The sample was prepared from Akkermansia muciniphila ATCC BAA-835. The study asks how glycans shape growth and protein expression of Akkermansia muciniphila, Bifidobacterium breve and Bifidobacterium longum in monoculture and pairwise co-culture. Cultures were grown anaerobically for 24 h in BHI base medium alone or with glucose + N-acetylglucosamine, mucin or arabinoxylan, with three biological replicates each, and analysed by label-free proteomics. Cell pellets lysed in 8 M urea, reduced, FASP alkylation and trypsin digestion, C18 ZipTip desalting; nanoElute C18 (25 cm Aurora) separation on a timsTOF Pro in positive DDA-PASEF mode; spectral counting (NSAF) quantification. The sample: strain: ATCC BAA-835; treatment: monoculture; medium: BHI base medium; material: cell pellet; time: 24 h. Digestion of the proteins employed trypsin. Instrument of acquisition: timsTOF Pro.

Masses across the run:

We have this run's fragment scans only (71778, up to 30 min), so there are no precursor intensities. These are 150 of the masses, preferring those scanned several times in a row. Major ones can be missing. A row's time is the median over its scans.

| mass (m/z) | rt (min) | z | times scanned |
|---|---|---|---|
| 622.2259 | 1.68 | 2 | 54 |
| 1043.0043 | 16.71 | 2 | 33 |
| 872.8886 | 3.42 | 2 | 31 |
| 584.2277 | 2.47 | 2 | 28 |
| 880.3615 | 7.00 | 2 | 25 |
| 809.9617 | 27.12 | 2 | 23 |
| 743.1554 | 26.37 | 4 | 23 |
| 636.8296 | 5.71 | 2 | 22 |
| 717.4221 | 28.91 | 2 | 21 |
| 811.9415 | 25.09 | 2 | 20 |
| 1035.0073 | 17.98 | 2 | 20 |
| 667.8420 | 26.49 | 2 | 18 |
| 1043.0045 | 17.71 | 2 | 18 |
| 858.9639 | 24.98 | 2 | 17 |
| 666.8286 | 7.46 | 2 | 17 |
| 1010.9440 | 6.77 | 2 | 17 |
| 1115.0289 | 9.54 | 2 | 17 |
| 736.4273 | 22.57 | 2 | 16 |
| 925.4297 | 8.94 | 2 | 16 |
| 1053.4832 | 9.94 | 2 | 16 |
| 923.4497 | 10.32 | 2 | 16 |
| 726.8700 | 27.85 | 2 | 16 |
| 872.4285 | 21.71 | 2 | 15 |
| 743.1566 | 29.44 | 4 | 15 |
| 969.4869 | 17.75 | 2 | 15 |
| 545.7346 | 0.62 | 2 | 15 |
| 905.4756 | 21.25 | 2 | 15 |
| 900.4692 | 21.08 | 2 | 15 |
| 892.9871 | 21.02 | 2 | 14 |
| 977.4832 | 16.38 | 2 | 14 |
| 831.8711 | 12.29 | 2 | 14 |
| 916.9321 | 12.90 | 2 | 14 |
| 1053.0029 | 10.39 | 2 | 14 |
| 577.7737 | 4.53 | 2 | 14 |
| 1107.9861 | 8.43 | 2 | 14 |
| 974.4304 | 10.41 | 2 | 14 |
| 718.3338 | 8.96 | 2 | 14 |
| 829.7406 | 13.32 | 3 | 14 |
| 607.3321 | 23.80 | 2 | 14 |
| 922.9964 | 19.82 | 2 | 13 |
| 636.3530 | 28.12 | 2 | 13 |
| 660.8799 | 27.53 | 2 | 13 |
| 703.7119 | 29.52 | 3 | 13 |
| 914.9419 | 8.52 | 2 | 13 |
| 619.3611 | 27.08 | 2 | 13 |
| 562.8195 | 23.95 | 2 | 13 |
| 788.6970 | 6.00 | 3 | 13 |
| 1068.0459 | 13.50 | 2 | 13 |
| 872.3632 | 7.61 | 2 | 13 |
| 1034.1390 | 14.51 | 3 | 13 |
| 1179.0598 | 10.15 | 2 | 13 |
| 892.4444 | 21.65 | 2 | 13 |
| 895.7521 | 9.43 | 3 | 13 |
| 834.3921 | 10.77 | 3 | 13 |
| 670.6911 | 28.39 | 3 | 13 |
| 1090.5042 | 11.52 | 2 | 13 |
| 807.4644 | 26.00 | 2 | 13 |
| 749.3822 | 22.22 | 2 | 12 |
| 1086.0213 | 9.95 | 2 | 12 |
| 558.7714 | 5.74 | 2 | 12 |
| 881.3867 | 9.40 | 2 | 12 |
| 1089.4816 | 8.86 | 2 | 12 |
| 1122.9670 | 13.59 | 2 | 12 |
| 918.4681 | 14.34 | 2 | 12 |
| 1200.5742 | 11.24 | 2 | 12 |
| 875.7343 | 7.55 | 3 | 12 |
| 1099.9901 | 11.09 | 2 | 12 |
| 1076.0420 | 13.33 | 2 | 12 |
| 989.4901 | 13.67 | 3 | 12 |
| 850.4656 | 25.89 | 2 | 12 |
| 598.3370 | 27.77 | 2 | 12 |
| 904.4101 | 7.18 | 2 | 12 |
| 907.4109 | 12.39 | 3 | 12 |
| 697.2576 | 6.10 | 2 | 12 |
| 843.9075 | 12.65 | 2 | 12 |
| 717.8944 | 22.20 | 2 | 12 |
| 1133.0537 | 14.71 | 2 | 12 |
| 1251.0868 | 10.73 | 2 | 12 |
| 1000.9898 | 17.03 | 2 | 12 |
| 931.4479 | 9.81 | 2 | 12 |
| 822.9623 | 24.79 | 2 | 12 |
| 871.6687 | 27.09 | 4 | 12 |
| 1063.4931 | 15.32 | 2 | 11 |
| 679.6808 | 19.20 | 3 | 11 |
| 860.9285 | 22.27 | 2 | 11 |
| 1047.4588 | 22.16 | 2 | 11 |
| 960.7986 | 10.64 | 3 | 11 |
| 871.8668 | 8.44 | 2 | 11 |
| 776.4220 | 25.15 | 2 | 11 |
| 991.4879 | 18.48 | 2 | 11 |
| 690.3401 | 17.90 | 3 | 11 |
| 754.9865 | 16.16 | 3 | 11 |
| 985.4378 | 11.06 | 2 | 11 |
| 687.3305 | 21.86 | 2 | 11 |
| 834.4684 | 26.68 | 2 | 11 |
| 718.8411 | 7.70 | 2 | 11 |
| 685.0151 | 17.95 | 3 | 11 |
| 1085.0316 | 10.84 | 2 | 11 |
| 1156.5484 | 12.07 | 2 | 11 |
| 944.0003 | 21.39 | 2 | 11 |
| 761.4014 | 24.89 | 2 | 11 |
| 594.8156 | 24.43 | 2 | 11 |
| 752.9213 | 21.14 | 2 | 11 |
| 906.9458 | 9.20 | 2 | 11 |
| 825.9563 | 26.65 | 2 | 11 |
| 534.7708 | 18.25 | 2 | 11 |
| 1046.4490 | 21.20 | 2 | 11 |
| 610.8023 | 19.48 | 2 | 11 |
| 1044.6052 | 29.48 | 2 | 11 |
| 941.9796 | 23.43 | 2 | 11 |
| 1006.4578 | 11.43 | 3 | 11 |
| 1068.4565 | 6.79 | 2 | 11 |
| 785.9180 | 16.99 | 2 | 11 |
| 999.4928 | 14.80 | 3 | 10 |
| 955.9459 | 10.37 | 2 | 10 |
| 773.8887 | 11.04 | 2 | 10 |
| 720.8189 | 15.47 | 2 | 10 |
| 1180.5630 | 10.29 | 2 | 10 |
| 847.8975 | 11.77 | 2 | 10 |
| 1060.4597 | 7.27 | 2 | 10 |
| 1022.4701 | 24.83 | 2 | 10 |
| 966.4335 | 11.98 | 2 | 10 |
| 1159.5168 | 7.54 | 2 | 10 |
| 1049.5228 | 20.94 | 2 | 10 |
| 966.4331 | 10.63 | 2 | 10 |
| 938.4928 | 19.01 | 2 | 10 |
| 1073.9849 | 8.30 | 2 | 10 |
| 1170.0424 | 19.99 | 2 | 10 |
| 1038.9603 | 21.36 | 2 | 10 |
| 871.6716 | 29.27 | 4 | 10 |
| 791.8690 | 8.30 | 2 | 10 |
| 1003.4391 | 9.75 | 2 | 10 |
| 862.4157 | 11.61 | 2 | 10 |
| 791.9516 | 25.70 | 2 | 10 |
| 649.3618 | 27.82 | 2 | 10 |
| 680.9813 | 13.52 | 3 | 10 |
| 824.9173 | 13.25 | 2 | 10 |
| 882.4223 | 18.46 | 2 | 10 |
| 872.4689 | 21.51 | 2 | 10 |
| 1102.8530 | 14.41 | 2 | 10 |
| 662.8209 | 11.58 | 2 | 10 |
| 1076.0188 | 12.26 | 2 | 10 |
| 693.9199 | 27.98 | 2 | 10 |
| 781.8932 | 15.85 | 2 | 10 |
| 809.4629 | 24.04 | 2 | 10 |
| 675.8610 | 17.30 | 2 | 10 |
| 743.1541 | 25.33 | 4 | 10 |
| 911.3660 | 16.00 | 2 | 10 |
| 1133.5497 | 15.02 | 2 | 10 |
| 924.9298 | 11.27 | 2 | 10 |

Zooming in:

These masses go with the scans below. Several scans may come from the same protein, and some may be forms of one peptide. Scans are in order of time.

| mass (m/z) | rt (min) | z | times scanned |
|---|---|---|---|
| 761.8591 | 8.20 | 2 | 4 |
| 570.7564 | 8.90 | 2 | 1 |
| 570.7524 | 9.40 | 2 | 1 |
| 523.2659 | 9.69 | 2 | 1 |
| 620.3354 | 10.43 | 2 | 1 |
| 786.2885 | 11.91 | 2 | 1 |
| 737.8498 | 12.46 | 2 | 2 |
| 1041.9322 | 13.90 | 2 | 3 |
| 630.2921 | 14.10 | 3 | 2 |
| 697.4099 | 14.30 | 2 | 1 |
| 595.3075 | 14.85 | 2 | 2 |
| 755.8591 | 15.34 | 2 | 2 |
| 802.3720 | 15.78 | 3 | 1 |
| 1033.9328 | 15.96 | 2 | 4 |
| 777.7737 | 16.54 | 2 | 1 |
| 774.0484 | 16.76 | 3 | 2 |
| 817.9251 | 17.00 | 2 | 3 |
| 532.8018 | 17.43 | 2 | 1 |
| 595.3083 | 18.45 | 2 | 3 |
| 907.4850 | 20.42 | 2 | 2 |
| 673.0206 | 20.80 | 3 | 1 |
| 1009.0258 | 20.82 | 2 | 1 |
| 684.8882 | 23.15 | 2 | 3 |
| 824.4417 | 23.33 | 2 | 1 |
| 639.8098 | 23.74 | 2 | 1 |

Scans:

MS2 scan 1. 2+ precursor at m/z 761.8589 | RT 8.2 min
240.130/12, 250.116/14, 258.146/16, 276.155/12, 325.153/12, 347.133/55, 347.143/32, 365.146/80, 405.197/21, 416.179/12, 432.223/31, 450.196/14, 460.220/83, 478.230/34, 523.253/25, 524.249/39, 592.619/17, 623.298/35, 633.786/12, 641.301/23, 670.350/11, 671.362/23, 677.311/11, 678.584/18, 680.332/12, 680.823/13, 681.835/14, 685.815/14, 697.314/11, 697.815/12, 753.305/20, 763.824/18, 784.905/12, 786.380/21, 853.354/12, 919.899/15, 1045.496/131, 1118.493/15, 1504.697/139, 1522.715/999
Matches:
#1 YNSLPYDHKEEK | 0.99
Source protein: Nodulation protein L (Amuc_0739, B2UQ40)
Fragment matches: 250.116 -> a2; 258.146 -> y2-H2O; 276.155 -> y2; 347.133 -> b3-H2O; 365.146 -> b3; 405.197 -> y3; 460.220 -> b4-H2O; 478.230 -> b4; 523.253 -> y8++; 524.249 -> HKEE internal; 641.301 -> PYDHK internal; 670.350 -> y5; 680.332 -> y11++; 1045.496 -> y8; 1522.715 -> precursor

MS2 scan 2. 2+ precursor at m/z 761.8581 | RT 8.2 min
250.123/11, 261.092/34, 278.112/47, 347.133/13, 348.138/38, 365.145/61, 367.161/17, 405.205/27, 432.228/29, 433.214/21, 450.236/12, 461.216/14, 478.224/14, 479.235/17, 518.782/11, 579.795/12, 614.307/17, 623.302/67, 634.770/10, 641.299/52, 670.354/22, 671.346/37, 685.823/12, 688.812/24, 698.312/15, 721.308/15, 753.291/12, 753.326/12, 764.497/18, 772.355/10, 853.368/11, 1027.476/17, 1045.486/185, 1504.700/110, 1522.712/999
Same precursor as scan 1 and at about the same time. The peaks in common include that scan's b3, b4, y3, y5 and y8.
Matches:
#1 YNSLPYDHKEEK | 0.99
Source protein: Nodulation protein L (Amuc_0739, B2UQ40)
Fragment matches: 250.123 -> a2; 261.092 -> b2-NH3; 278.112 -> b2; 347.133 -> b3-H2O; 365.145 -> b3; 405.205 -> y3; 450.236 -> a4; 478.224 -> b4; 579.795 -> y9++; 614.307 -> y10-H2O++; 623.302 -> y10++; 641.299 -> PYDHK internal; 670.354 -> y5; 688.812 -> b11++; 721.308 -> b6-NH3; 853.368 -> b7; 1027.476 -> y8-H2O; 1045.486 -> y8; 1522.712 -> precursor

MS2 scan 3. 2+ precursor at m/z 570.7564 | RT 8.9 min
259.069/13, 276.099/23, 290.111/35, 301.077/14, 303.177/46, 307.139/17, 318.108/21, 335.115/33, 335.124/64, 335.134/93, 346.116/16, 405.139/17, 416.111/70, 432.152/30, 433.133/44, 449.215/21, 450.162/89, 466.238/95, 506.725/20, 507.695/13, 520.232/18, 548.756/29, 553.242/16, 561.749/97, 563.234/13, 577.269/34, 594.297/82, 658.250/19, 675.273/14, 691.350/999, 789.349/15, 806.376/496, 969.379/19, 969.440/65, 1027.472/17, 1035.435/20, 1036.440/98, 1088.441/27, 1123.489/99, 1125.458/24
Matches:
#1 NGYDPQYGAR | 0.99
Source protein: ATPase AAA-2 domain protein (Amuc_0059, B2ULB6)
Fragment matches: 303.177 -> y3; 307.139 -> a3; 318.108 -> b3-NH3; 335.134 -> b3; 432.152 -> b4-H2O; 433.133 -> b4-NH3; 449.215 -> y4-NH3; 450.162 -> b4; 466.238 -> y4; 561.749 -> precursor-H2O++; 577.269 -> y5-NH3; 594.297 -> y5; 658.250 -> b6-NH3; 675.273 -> b6; 691.350 -> y6; 789.349 -> y7-NH3; 806.376 -> y7; 969.440 -> y8

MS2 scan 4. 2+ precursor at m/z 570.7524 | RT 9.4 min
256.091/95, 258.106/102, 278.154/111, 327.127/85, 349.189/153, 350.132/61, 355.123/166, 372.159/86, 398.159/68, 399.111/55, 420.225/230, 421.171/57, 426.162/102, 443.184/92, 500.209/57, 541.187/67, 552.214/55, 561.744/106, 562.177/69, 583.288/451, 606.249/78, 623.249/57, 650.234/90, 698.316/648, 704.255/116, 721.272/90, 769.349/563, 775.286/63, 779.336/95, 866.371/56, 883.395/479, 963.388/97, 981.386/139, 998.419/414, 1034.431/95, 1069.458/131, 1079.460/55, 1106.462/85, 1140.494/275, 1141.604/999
Matches:
#1 AADNADYAAMK | 0.99
Source protein: ATPase AAA-2 domain protein (Amuc_0059, B2ULB6)
Fragment matches: 258.106 -> b3; 278.154 -> y2; 349.189 -> y3; 350.132 -> ADY internal; 355.123 -> b4-NH3; 420.225 -> y4; 421.171 -> ADYA internal; 426.162 -> b5-NH3; 443.184 -> b5; 541.187 -> b6-NH3; 561.744 -> precursor-H2O++; 583.288 -> y5; 698.316 -> y6; 704.255 -> b7-NH3; 721.272 -> b7; 769.349 -> y7; 775.286 -> b8-NH3; 866.371 -> y8-NH3; 883.395 -> y8; 981.386 -> y9-NH3; 998.419 -> y9; 1069.458 -> y10; 1140.494 -> precursor

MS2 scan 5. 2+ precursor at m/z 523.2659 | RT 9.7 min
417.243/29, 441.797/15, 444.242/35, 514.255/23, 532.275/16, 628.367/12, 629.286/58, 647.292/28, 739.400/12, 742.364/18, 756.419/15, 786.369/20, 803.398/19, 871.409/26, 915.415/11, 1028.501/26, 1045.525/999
Matches:
#1 LERDDLER | 0.99
Source protein: ATPase AAA-2 domain protein (Amuc_0059, B2ULB6)
Fragment matches: 417.243 -> y3; 514.255 -> b4; 532.275 -> y4; 629.286 -> b5; 647.292 -> y5; 742.364 -> b6; 786.369 -> y6-NH3; 803.398 -> y6; 871.409 -> b7; 915.415 -> y7-NH3; 1045.525 -> precursor

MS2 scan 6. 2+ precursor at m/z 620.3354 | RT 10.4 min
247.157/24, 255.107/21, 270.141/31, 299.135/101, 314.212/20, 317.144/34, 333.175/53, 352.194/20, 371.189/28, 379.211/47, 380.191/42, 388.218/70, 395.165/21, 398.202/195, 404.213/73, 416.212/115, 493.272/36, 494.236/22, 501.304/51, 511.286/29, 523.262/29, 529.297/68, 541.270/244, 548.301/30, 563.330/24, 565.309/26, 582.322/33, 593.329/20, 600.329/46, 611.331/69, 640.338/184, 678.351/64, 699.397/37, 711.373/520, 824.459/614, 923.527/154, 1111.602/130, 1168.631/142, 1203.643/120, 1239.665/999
Matches:
#1 AGSTVLAVHAADK | 0.99
Source protein: VWFA domain-containing protein (Amuc_0136, B2ULT6)
Fragment matches: 299.135 -> b4-H2O; 317.144 -> b4; 333.175 -> y3; 388.218 -> a5; 395.165 -> HAAD internal; 398.202 -> b5-H2O; 404.213 -> y4; 416.212 -> b5; 501.304 -> a6; 511.286 -> b6-H2O; 523.262 -> y5-H2O; 529.297 -> b6; 541.270 -> y5; 582.322 -> b7-H2O; 600.329 -> b7; 611.331 -> precursor-H2O++; 640.338 -> y6; 699.397 -> b8; 711.373 -> y7; 824.459 -> y8; 923.527 -> y9; 1111.602 -> y11; 1168.631 -> y12; 1239.665 -> precursor

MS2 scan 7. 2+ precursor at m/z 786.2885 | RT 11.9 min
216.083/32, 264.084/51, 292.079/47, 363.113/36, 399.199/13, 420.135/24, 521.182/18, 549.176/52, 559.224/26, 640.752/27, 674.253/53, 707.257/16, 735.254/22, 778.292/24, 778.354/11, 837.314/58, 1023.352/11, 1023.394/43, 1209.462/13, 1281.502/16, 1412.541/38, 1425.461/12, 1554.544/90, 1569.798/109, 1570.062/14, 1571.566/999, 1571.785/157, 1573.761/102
Matches:
#1 C(+57.02)MAGEWYDC(+57.02)HDK | 0.99
Source protein: Nodulation protein L (Amuc_0739, B2UQ40)
Fragment matches: 264.084 -> a2; 292.079 -> b2; 363.113 -> b3; 399.199 -> y3; 420.135 -> b4; 521.182 -> a5; 549.176 -> b5; 559.224 -> y4; 640.752 -> y10++; 674.253 -> y5; 707.257 -> a6; 735.254 -> b6; 837.314 -> y6; 1023.394 -> y7; 1209.462 -> y9; 1425.461 -> b11; 1571.566 -> precursor

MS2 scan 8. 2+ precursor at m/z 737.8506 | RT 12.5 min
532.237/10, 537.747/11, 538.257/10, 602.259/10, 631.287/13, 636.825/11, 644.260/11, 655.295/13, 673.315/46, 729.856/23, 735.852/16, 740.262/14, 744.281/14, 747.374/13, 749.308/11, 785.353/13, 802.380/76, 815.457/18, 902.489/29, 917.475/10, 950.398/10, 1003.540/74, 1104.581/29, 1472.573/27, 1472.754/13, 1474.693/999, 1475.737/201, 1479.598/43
Matches: unassigned

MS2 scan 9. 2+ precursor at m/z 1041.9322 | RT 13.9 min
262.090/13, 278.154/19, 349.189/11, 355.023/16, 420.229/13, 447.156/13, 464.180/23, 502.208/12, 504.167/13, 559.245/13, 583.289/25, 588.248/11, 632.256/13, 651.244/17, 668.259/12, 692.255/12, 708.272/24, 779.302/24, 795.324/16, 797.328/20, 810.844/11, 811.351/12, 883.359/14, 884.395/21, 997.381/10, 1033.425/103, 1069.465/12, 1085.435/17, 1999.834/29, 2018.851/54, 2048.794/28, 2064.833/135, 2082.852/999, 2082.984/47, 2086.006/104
Compared with scan 4, this peptide measures about 942.36 Da heavier. Recurring here: scan 4's y2, y3, y4, y5 and y10.
Matches:
#1 QSTM(+15.99)GFGAM(+15.99)AADNADYAAMK | 0.90
Source protein: ATPase AAA-2 domain protein (Amuc_0059, B2ULB6)
Fragment matches: 278.154 -> y2; 349.189 -> y3; 420.229 -> y4; 447.156 -> b4-NH3; 464.180 -> b4; 504.167 -> b5-NH3; 583.289 -> y5; 651.244 -> b6-NH3; 668.259 -> b6; 708.272 -> b7-NH3; 779.302 -> b8-NH3; 997.381 -> b10-NH3; 1033.425 -> precursor-NH3++; 1069.465 -> y10; 1085.435 -> b11; 2082.852 -> precursor

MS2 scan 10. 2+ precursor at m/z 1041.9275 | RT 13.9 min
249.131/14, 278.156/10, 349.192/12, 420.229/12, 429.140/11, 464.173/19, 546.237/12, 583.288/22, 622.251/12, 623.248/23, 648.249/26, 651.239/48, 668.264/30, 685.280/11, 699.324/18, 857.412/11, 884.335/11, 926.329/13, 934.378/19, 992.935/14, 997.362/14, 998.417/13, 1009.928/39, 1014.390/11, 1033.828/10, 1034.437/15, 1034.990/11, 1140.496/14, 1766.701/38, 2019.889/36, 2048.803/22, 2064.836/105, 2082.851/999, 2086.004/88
Same precursor as scan 9 and at about the same time. The peaks in common include scan 9's b4, b6, y2, y3, y4 and y5.
Matches:
#1 QSTM(+15.99)GFGAM(+15.99)AADNADYAAMK | 0.99
Source protein: ATPase AAA-2 domain protein (Amuc_0059, B2ULB6)
Fragment matches: 278.156 -> y2; 349.192 -> y3; 420.229 -> y4; 464.173 -> b4; 583.288 -> y5; 651.239 -> b6-NH3; 668.264 -> b6; 926.329 -> b9-NH3; 934.378 -> y18++; 997.362 -> b10-NH3; 998.417 -> y9; 1009.928 -> precursor-CH4SO++; 1014.390 -> b10; 1140.496 -> y11; 1766.701 -> y17; 2082.851 -> precursor

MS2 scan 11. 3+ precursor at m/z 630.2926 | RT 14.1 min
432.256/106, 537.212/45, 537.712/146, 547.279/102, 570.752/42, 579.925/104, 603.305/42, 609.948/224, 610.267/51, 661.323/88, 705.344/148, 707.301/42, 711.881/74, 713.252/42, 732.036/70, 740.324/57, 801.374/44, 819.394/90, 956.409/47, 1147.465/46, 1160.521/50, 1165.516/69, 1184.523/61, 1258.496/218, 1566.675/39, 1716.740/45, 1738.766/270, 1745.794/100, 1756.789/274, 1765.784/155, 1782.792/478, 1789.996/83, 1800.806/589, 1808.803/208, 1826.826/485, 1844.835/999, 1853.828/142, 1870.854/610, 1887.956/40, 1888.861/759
Matches:
#1 (+42.01)-SSAERRSAEEM(+15.99)SYSLK | 0.40
Source protein: TIGR01777 family protein (CXU22_10800, A0A2N8HB67), if the peptide is right
Fragment matches: 801.374 -> y13++; 1160.521 -> y10; 1888.861 -> precursor

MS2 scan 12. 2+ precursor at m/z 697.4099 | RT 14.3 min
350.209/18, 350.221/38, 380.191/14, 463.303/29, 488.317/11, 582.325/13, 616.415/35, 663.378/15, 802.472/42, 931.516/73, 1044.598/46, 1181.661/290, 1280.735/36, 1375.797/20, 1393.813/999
Matches:
#1 IVHLEADKLISR | 0.99
Source protein: ATPase AAA-2 domain protein (Amuc_0059, B2ULB6)
Fragment matches: 350.221 -> b3; 380.191 -> HLE internal; 463.303 -> b4; 488.317 -> y4; 582.325 -> y10-H2O++; 616.415 -> y5; 663.378 -> b6; 802.472 -> y7; 931.516 -> y8; 1044.598 -> y9; 1181.661 -> y10; 1280.735 -> y11; 1393.813 -> precursor

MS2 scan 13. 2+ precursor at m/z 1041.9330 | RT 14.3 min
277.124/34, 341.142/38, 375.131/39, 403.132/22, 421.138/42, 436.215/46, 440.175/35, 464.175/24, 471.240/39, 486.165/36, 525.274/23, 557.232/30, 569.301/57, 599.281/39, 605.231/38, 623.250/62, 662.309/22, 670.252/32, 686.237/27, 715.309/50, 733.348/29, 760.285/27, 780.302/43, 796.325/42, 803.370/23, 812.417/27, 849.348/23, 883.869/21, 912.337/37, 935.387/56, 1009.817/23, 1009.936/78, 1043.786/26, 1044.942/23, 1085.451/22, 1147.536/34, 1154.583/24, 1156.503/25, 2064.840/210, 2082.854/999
Matches:
#1 QSTM(+15.99)GFGAMAADNADYAAM(+15.99)K | 0.90
Source protein: ATPase AAA-2 domain protein (Amuc_0059, B2ULB6)
Fragment matches: 277.124 -> y2-NH3; 436.215 -> y4; 464.175 -> b4; 599.281 -> y5; 796.325 -> b8; 883.869 -> y17++; 1085.451 -> y10; 1156.503 -> y11; 2082.854 -> precursor

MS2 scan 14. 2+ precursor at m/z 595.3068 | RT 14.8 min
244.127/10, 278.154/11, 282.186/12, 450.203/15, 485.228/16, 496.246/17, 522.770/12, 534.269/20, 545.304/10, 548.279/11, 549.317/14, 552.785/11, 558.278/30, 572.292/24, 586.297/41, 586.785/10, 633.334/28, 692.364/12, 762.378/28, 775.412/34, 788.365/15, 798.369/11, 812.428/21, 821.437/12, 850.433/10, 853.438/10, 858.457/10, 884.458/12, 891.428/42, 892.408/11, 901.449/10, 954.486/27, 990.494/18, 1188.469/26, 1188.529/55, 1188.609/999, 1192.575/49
Matches:
#1 (-17.03)-QFRPEFLNR | 0.90
Source protein: ATPase AAA-2 domain protein (Amuc_0059, B2ULB6)
Fragment matches: 549.317 -> y4; 586.297 -> precursor-H2O++; 586.785 -> precursor-NH3++; 775.412 -> y6; 788.365 -> b6; 901.449 -> b7

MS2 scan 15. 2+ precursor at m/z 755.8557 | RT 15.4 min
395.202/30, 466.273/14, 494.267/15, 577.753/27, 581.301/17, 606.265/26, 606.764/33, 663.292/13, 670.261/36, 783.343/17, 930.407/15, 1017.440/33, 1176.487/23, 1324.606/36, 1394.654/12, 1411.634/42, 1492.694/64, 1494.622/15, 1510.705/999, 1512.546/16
Matches:
#1 VSIGHSFIC(+57.02)DYGR | 0.99
Source protein: Nodulation protein L (Amuc_0739, B2UQ40)
Fragment matches: 395.202 -> y3; 466.273 -> a5; 494.267 -> b5; 577.753 -> y9++; 581.301 -> b6; 606.265 -> y10++; 606.764 -> y10++ iso1; 670.261 -> y5; 783.343 -> y6; 930.407 -> y7; 1017.440 -> y8; 1324.606 -> y11; 1411.634 -> y12; 1510.705 -> precursor

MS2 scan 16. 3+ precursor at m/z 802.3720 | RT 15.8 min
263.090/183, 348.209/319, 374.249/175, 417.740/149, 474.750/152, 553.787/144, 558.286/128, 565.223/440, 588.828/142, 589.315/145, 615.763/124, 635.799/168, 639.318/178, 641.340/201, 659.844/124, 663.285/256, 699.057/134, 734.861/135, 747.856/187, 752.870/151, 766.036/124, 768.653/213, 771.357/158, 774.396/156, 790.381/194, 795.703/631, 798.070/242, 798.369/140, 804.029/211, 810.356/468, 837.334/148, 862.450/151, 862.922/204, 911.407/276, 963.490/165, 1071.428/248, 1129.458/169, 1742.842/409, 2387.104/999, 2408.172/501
Matches:
#1 NIHIGNNVTVNTGC(+57.02)TFVDC(+57.02)NR | 0.90
Source protein: Nodulation protein L (Amuc_0739, B2UQ40)
Fragment matches: 663.285 -> y5; 747.856 -> b14++; 798.369 -> b15++; 810.356 -> y6; 862.450 -> b8; 862.922 -> b16-H2O++; 911.407 -> y7; 963.490 -> b9; 1071.428 -> y8; 1742.842 -> b16

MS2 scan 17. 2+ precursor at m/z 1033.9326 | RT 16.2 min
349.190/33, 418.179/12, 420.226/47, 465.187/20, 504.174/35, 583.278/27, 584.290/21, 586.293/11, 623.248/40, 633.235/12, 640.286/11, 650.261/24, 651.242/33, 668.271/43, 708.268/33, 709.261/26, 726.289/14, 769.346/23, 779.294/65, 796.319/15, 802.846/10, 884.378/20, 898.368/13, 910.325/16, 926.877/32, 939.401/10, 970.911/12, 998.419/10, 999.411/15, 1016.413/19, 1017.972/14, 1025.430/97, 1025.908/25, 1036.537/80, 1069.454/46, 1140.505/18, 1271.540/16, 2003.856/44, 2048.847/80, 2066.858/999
Relative to scan 10, this peptide measures about 15.99 Da lighter. Recurring here: that scan's b6, y3, y4 and y11. Moved by the same mass: that scan's b10 to 998.419.
Matches:
#1 QSTM(+15.99)GFGAMAADNADYAAMK | 0.90
Source protein: ATPase AAA-2 domain protein (Amuc_0059, B2ULB6)
Fragment matches: 349.190 -> y3; 420.226 -> y4; 504.174 -> b5-NH3; 650.261 -> b6-H2O; 651.242 -> b6-NH3; 668.271 -> b6; 708.268 -> b7-NH3; 769.346 -> y7; 779.294 -> b8-NH3; 796.319 -> b8; 998.419 -> b10; 1025.430 -> precursor-NH3++; 1069.454 -> b11; 1140.505 -> y11; 1271.540 -> y12; 2066.858 -> precursor

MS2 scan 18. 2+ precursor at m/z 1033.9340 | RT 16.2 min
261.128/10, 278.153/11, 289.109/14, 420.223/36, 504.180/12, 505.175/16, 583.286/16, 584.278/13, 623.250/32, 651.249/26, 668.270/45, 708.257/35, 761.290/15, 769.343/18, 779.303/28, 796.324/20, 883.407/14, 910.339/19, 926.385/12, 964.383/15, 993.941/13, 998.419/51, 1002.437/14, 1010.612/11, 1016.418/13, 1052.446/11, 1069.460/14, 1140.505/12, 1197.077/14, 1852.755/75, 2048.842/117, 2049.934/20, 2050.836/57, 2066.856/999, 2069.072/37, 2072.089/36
The same precursor as scan 17 and at about the same time. The peaks in common include that scan's b6, b8, b10, b11, y4, y7 and y11.
Matches:
#1 QSTM(+15.99)GFGAMAADNADYAAMK | 0.99
Source protein: ATPase AAA-2 domain protein (Amuc_0059, B2ULB6)
Fragment matches: 261.128 -> y2-NH3; 278.153 -> y2; 420.223 -> y4; 504.180 -> b5-NH3; 583.286 -> y5; 651.249 -> b6-NH3; 668.270 -> b6; 708.257 -> b7-NH3; 769.343 -> y7; 779.303 -> b8-NH3; 796.324 -> b8; 883.407 -> y8; 910.339 -> b9-NH3; 926.385 -> y18++; 998.419 -> b10; 1052.446 -> y10-NH3; 1069.460 -> b11; 1140.505 -> y11; 2066.856 -> precursor

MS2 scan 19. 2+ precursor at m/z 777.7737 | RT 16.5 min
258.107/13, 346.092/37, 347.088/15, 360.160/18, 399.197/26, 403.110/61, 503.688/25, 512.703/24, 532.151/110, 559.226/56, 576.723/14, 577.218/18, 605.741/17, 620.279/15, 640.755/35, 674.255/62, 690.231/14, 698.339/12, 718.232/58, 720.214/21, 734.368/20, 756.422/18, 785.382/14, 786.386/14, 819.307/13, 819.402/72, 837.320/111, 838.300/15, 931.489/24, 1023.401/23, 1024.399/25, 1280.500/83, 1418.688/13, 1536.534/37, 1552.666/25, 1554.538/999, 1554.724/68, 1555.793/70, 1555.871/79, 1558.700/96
Compared with scan 7, this peptide measures about 17.03 Da lighter. The peaks in common include that scan's y3, y4, y5, y6, y7 and y10++. Shifted by that mass: scan 7's b3 to 346.092, b4 to 403.110, b5 to 532.151, b6 to 718.232.
Matches:
#1 C(+39.99)MAGEWYDC(+57.02)HDK | 0.70
Source protein: Nodulation protein L (Amuc_0739, B2UQ40), if the peptide is right
Fragment matches: 258.107 -> AGE internal; 346.092 -> b3; 399.197 -> y3; 403.110 -> b4; 503.688 -> y7-NH3++; 532.151 -> b5; 559.226 -> y4; 576.723 -> y8++; 640.755 -> y10++; 674.255 -> y5; 718.232 -> b6; 819.307 -> y6-H2O; 837.320 -> y6; 1023.401 -> y7; 1024.399 -> y7 iso1; 1280.500 -> y10; 1554.538 -> precursor

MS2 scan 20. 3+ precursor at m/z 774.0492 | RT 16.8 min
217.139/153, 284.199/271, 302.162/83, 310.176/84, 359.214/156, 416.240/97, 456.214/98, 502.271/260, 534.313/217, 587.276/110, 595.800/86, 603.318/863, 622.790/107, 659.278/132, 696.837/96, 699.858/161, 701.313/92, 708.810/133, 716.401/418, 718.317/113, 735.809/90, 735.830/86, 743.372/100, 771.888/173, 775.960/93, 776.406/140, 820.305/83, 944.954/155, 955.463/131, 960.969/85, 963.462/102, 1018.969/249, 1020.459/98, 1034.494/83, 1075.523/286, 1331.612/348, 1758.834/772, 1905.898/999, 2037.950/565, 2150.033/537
Matches:
#1 AVIMFTDGSHNASSSVLTQAQR | 0.99
Source protein: VWFA domain-containing protein (Amuc_0136, B2ULT6)
Fragment matches: 284.199 -> b3; 302.162 -> y5++; 502.271 -> y4; 587.276 -> b11++; 603.318 -> y5; 622.790 -> b12++; 699.858 -> y13++; 701.313 -> b14-NH3++; 716.401 -> y6; 743.372 -> y14++; 771.888 -> y15++; 944.954 -> y18-NH3++; 1018.969 -> y19++; 1075.523 -> y20++; 1331.612 -> b13; 1758.834 -> y17; 1905.898 -> y18; 2150.033 -> y20

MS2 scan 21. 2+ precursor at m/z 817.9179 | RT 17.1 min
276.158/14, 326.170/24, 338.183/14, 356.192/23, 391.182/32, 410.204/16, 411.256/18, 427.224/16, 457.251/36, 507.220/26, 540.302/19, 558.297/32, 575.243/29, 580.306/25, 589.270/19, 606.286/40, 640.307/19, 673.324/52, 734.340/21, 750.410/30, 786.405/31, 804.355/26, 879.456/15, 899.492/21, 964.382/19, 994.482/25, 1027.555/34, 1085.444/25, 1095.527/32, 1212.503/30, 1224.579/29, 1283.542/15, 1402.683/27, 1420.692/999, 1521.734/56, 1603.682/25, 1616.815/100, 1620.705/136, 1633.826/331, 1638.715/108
Matches:
#1 LTPVETDEGIEYIR | 0.99
Source protein: Nodulation protein L (Amuc_0739, B2UQ40)
Fragment matches: 326.170 -> PVE internal; 411.256 -> b4; 540.302 -> b5; 580.306 -> y4; 750.410 -> y6; 879.456 -> y7; 994.482 -> y8; 1095.527 -> y9; 1224.579 -> y10; 1402.683 -> y12-H2O; 1420.692 -> y12; 1521.734 -> y13
Probably co-isolated: AGSQYVQLLDTPANR, charge 2, m/z 816.92; its peaks: 457.251 -> y4; 507.220 -> b5; 558.297 -> y5; 606.286 -> b6; 673.324 -> y6; 734.340 -> b7; 786.405 -> y7; 899.492 -> y8; 1027.555 -> y9

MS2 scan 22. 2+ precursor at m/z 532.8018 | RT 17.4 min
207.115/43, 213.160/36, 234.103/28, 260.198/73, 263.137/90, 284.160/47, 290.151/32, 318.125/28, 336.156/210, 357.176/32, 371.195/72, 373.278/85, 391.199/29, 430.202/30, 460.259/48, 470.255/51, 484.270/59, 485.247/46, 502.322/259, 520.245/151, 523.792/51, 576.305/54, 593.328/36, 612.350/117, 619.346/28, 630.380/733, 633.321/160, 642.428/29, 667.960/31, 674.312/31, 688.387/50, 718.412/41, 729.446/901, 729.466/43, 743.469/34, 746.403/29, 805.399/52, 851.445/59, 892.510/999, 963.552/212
Matches:
#1 TAYVQELLK | 0.95
Source protein: VWFA domain-containing protein (Amuc_0136, B2ULT6)
Fragment matches: 260.198 -> y2; 263.137 -> YV internal; 336.156 -> b3; 357.176 -> VQE internal; 373.278 -> y3; 391.199 -> YVQ internal; 502.322 -> y4; 523.792 -> precursor-H2O++; 630.380 -> y5; 674.312 -> b6-H2O; 729.446 -> y6; 805.399 -> b7; 892.510 -> y7; 963.552 -> y8

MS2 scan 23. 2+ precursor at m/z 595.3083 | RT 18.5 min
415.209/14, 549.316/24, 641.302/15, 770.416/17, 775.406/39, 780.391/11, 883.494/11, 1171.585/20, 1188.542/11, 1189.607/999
Matches:
#1 (-17.03)-QFRPEFLNR | 0.90
Source protein: ATPase AAA-2 domain protein (Amuc_0059, B2ULB6)
Fragment matches: 415.209 -> b3; 549.316 -> y4; 641.302 -> b5; 775.406 -> y6; 1189.607 -> precursor

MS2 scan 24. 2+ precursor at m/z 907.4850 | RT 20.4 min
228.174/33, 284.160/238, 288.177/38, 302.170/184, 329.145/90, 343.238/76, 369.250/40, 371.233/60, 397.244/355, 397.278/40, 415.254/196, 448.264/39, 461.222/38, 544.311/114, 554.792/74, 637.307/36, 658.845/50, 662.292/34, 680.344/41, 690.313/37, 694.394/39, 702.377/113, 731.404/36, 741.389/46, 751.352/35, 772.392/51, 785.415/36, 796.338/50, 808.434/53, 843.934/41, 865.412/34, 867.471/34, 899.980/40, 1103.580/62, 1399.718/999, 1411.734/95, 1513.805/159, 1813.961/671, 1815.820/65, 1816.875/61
Matches:
#1 TVTIPAQGEVSDAVLWK | 0.90
Source protein: VWFA domain-containing protein (Amuc_0136, B2ULT6)
Fragment matches: 284.160 -> b3-H2O; 302.170 -> b3; 397.244 -> b4-H2O; 415.254 -> b4; 731.404 -> y6; 1103.580 -> y10; 1399.718 -> y13; 1813.961 -> precursor

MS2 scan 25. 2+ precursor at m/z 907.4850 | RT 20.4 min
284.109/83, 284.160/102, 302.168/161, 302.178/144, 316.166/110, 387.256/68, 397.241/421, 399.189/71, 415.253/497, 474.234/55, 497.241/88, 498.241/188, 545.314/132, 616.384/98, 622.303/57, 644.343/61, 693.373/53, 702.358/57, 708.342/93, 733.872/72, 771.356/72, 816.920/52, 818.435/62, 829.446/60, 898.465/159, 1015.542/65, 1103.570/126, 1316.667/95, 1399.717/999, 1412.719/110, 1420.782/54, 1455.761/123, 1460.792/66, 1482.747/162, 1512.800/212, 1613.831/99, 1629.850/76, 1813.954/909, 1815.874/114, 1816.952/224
Same precursor as scan 24 and at about the same time. The peaks in common include scan 24's b3, b4, y10 and y13.
Matches:
#1 TVTIPAQGEVSDAVLWK | 0.90
Source protein: VWFA domain-containing protein (Amuc_0136, B2ULT6)
Fragment matches: 284.160 -> b3-H2O; 302.168 -> b3; 316.166 -> y2-NH3; 387.256 -> a4; 397.241 -> b4-H2O; 415.253 -> b4; 616.384 -> y5; 818.435 -> y7; 1103.570 -> y10; 1399.717 -> y13; 1512.800 -> y14; 1613.831 -> y15; 1813.954 -> precursor

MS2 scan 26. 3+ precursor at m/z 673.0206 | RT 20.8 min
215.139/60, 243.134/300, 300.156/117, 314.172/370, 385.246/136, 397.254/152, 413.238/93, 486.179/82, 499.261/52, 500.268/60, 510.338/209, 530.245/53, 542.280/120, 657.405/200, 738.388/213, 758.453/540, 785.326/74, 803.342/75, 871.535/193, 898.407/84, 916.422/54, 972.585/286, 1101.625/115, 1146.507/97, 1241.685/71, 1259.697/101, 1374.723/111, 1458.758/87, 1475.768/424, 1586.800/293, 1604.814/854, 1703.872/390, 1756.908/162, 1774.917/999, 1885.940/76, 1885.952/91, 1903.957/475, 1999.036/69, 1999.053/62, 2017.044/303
Matches:
#1 IEAVETDGTETLTFLHIK | 0.99
Source protein: ATPase AAA-2 domain protein (Amuc_0059, B2ULB6)
Fragment matches: 215.139 -> a2; 243.134 -> b2; 300.156 -> EAV internal; 314.172 -> b3; 385.246 -> a4; 397.254 -> y3; 413.238 -> b4; 499.261 -> TFLH internal; 510.338 -> y4; 542.280 -> b5; 657.405 -> y5; 738.388 -> y13++; 758.453 -> y6; 871.535 -> y7; 898.407 -> b9-H2O; 916.422 -> b9; 972.585 -> y8; 1101.625 -> y9; 1146.507 -> b11; 1241.685 -> y11-H2O; 1259.697 -> y11; 1374.723 -> y12; 1475.768 -> y13; 1586.800 -> y14-H2O; 1604.814 -> y14; 1703.872 -> y15; 1756.908 -> y16-H2O; 1774.917 -> y16; 1885.952 -> y17-H2O; 1903.957 -> y17; 2017.044 -> precursor

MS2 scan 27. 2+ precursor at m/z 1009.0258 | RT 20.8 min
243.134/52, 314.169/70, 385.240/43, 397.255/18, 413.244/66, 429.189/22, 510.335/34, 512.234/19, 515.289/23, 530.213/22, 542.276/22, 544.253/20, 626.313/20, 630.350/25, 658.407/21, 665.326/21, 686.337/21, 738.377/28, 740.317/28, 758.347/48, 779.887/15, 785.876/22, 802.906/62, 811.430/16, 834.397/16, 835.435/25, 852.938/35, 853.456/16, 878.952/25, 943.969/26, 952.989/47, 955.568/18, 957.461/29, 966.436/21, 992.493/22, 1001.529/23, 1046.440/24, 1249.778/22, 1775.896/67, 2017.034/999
The same neutral mass as scan 26, in a different charge state and at about the same time. Shared peaks include that scan's b2, b3, b4, b5, y3, y4 and y13++.
Matches:
#1 IEAVETDGTETLTFLHIK | 0.90
Source protein: ATPase AAA-2 domain protein (Amuc_0059, B2ULB6)
Fragment matches: 243.134 -> b2; 314.169 -> b3; 385.240 -> a4; 397.255 -> y3; 413.244 -> b4; 510.335 -> y4; 542.276 -> b5; 630.350 -> y11++; 738.377 -> y13++; 758.347 -> b7; 802.906 -> y14++; 878.952 -> y16-H2O++; 943.969 -> y17-NH3++; 955.568 -> y8-NH3; 2017.034 -> precursor

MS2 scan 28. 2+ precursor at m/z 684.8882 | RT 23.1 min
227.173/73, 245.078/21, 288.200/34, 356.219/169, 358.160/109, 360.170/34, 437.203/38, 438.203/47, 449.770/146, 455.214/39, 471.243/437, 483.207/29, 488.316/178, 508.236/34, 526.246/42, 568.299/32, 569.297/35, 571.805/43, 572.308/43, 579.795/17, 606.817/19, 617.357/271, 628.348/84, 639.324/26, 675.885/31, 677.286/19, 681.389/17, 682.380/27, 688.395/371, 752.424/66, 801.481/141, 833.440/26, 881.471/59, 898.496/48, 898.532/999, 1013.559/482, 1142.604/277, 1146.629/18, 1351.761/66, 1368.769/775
Matches:
#1 LLEDPLAESLLR | 0.99
Source protein: ATPase AAA-2 domain protein (Amuc_0059, B2ULB6)
Fragment matches: 227.173 -> b2; 245.078 -> ED internal; 288.200 -> y2; 356.219 -> b3; 358.160 -> LED internal; 449.770 -> y8++; 455.214 -> LEDP internal; 471.243 -> b4; 488.316 -> y4; 568.299 -> b5; 571.805 -> y10++; 572.308 -> y10++ iso1; 617.357 -> y5; 628.348 -> y11++; 675.885 -> precursor-H2O++; 681.389 -> b6; 688.395 -> y6; 752.424 -> b7; 801.481 -> y7; 881.471 -> b8; 898.532 -> y8; 1013.559 -> y9; 1142.604 -> y10; 1368.769 -> precursor

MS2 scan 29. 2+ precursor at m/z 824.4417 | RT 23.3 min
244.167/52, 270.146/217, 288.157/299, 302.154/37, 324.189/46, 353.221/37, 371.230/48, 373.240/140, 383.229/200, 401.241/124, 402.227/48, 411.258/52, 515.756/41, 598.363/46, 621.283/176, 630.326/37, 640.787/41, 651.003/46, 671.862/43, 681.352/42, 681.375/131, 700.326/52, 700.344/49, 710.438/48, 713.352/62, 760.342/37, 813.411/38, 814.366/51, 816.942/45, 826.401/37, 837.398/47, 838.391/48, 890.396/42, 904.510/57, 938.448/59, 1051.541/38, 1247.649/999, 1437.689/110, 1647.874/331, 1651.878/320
Matches:
#1 SVTLPVITMSETLEK | 0.90
Source protein: VWFA domain-containing protein (Amuc_0136, B2ULT6)
Fragment matches: 270.146 -> b3-H2O; 288.157 -> b3; 371.230 -> y3-H2O; 383.229 -> b4-H2O; 401.241 -> b4; 411.258 -> VTLP internal; 671.862 -> y12-H2O++; 710.438 -> b7; 837.398 -> y7; 938.448 -> y8; 1051.541 -> y9; 1247.649 -> y11; 1647.874 -> precursor

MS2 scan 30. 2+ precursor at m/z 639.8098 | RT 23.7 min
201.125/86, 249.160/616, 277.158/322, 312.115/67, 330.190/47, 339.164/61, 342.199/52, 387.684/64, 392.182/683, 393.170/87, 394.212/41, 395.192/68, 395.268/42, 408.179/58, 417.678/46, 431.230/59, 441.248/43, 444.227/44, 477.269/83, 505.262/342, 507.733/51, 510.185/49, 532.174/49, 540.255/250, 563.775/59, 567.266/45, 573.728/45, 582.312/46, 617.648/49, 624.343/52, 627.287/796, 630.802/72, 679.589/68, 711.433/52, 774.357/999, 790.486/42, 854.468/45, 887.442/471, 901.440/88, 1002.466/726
Matches:
#1 YLDLFSYAMR | 0.99
Source protein: Ion transport 2 domain protein (Amuc_2003, B2UP43)
Fragment matches: 249.160 -> a2; 277.158 -> b2; 342.199 -> LDL internal; 387.684 -> y6++; 392.182 -> b3; 444.227 -> y7++; 477.269 -> a4; 505.262 -> b4; 540.255 -> y4; 627.287 -> y5; 630.802 -> precursor-H2O++; 774.357 -> y6; 887.442 -> y7; 1002.466 -> y8

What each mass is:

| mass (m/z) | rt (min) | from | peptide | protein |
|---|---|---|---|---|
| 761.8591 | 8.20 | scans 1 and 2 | YNSLPYDHKEEK | Nodulation protein L (B2UQ40) |
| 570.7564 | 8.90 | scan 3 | NGYDPQYGAR | ATPase AAA-2 domain protein (B2ULB6) |
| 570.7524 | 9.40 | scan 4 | AADNADYAAMK | ATPase AAA-2 domain protein (B2ULB6) |
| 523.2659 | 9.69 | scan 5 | LERDDLER | ATPase AAA-2 domain protein (B2ULB6) |
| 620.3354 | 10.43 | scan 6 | AGSTVLAVHAADK | VWFA domain-containing protein (B2ULT6) |
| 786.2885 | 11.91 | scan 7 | C(+57.02)MAGEWYDC(+57.02)HDK | Nodulation protein L (B2UQ40) |
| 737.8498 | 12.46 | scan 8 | no label | - |
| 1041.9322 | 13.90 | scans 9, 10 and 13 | QSTM(+15.99)GFGAM(+15.99)AADNADYAAMK | ATPase AAA-2 domain protein (B2ULB6) |
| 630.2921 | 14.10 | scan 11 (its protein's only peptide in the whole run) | (+42.01)-SSAERRSAEEM(+15.99)SYSLK (only a guess) | TIGR01777 family protein (A0A2N8HB67), if the peptide is right (rests on one peptide) |
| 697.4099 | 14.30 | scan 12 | IVHLEADKLISR | ATPase AAA-2 domain protein (B2ULB6) |
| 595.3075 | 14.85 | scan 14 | (-17.03)-QFRPEFLNR | ATPase AAA-2 domain protein (B2ULB6) |
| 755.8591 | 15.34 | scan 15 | VSIGHSFIC(+57.02)DYGR | Nodulation protein L (B2UQ40) |
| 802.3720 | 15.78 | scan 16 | NIHIGNNVTVNTGC(+57.02)TFVDC(+57.02)NR | Nodulation protein L (B2UQ40) |
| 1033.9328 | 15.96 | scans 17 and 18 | QSTM(+15.99)GFGAMAADNADYAAMK | ATPase AAA-2 domain protein (B2ULB6) |
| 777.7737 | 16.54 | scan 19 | C(+39.99)MAGEWYDC(+57.02)HDK (uncertain) | Nodulation protein L (B2UQ40), if the peptide is right |
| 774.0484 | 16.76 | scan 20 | AVIMFTDGSHNASSSVLTQAQR | VWFA domain-containing protein (B2ULT6) |
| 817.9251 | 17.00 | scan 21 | LTPVETDEGIEYIR | Nodulation protein L (B2UQ40) |
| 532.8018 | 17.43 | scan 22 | TAYVQELLK | VWFA domain-containing protein (B2ULT6) |
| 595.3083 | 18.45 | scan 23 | (-17.03)-QFRPEFLNR | ATPase AAA-2 domain protein (B2ULB6) |
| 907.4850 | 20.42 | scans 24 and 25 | TVTIPAQGEVSDAVLWK | VWFA domain-containing protein (B2ULT6) |
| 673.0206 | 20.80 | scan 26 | IEAVETDGTETLTFLHIK | ATPase AAA-2 domain protein (B2ULB6) |
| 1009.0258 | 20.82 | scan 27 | IEAVETDGTETLTFLHIK | ATPase AAA-2 domain protein (B2ULB6) |
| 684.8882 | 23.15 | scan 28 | LLEDPLAESLLR | ATPase AAA-2 domain protein (B2ULB6) |
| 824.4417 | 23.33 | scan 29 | SVTLPVITMSETLEK | VWFA domain-containing protein (B2ULT6) |
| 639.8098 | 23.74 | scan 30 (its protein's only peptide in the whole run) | YLDLFSYAMR | Ion transport 2 domain protein (B2UP43) (rests on one peptide) |

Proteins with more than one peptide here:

- Scans 1, 2, 7, 15, 16 and 21: 5 peptides of Nodulation protein L (Amuc_0739, B2UQ40). These scans cover residues 7-18, 34-45, 60-93 and 121-134 of its 200 residues. Scan 19 may belong here too.
- Scans 3, 4, 5, 9, 10, 12, 13, 14, 17, 18, 23, 26, 27 and 28: 8 peptides of ATPase AAA-2 domain protein (Amuc_0059, B2ULB6). These scans cover residues 697-716, 726-734, 744-763, 784-793, 802-813 and 822-839 of its 860 residues.
- Scans 6, 20, 22, 24, 25 and 29: 5 peptides of VWFA domain-containing protein (Amuc_0136, B2ULT6). These scans cover residues 99-107, 159-180, 251-267, 483-495 and 642-656 of its 732 residues.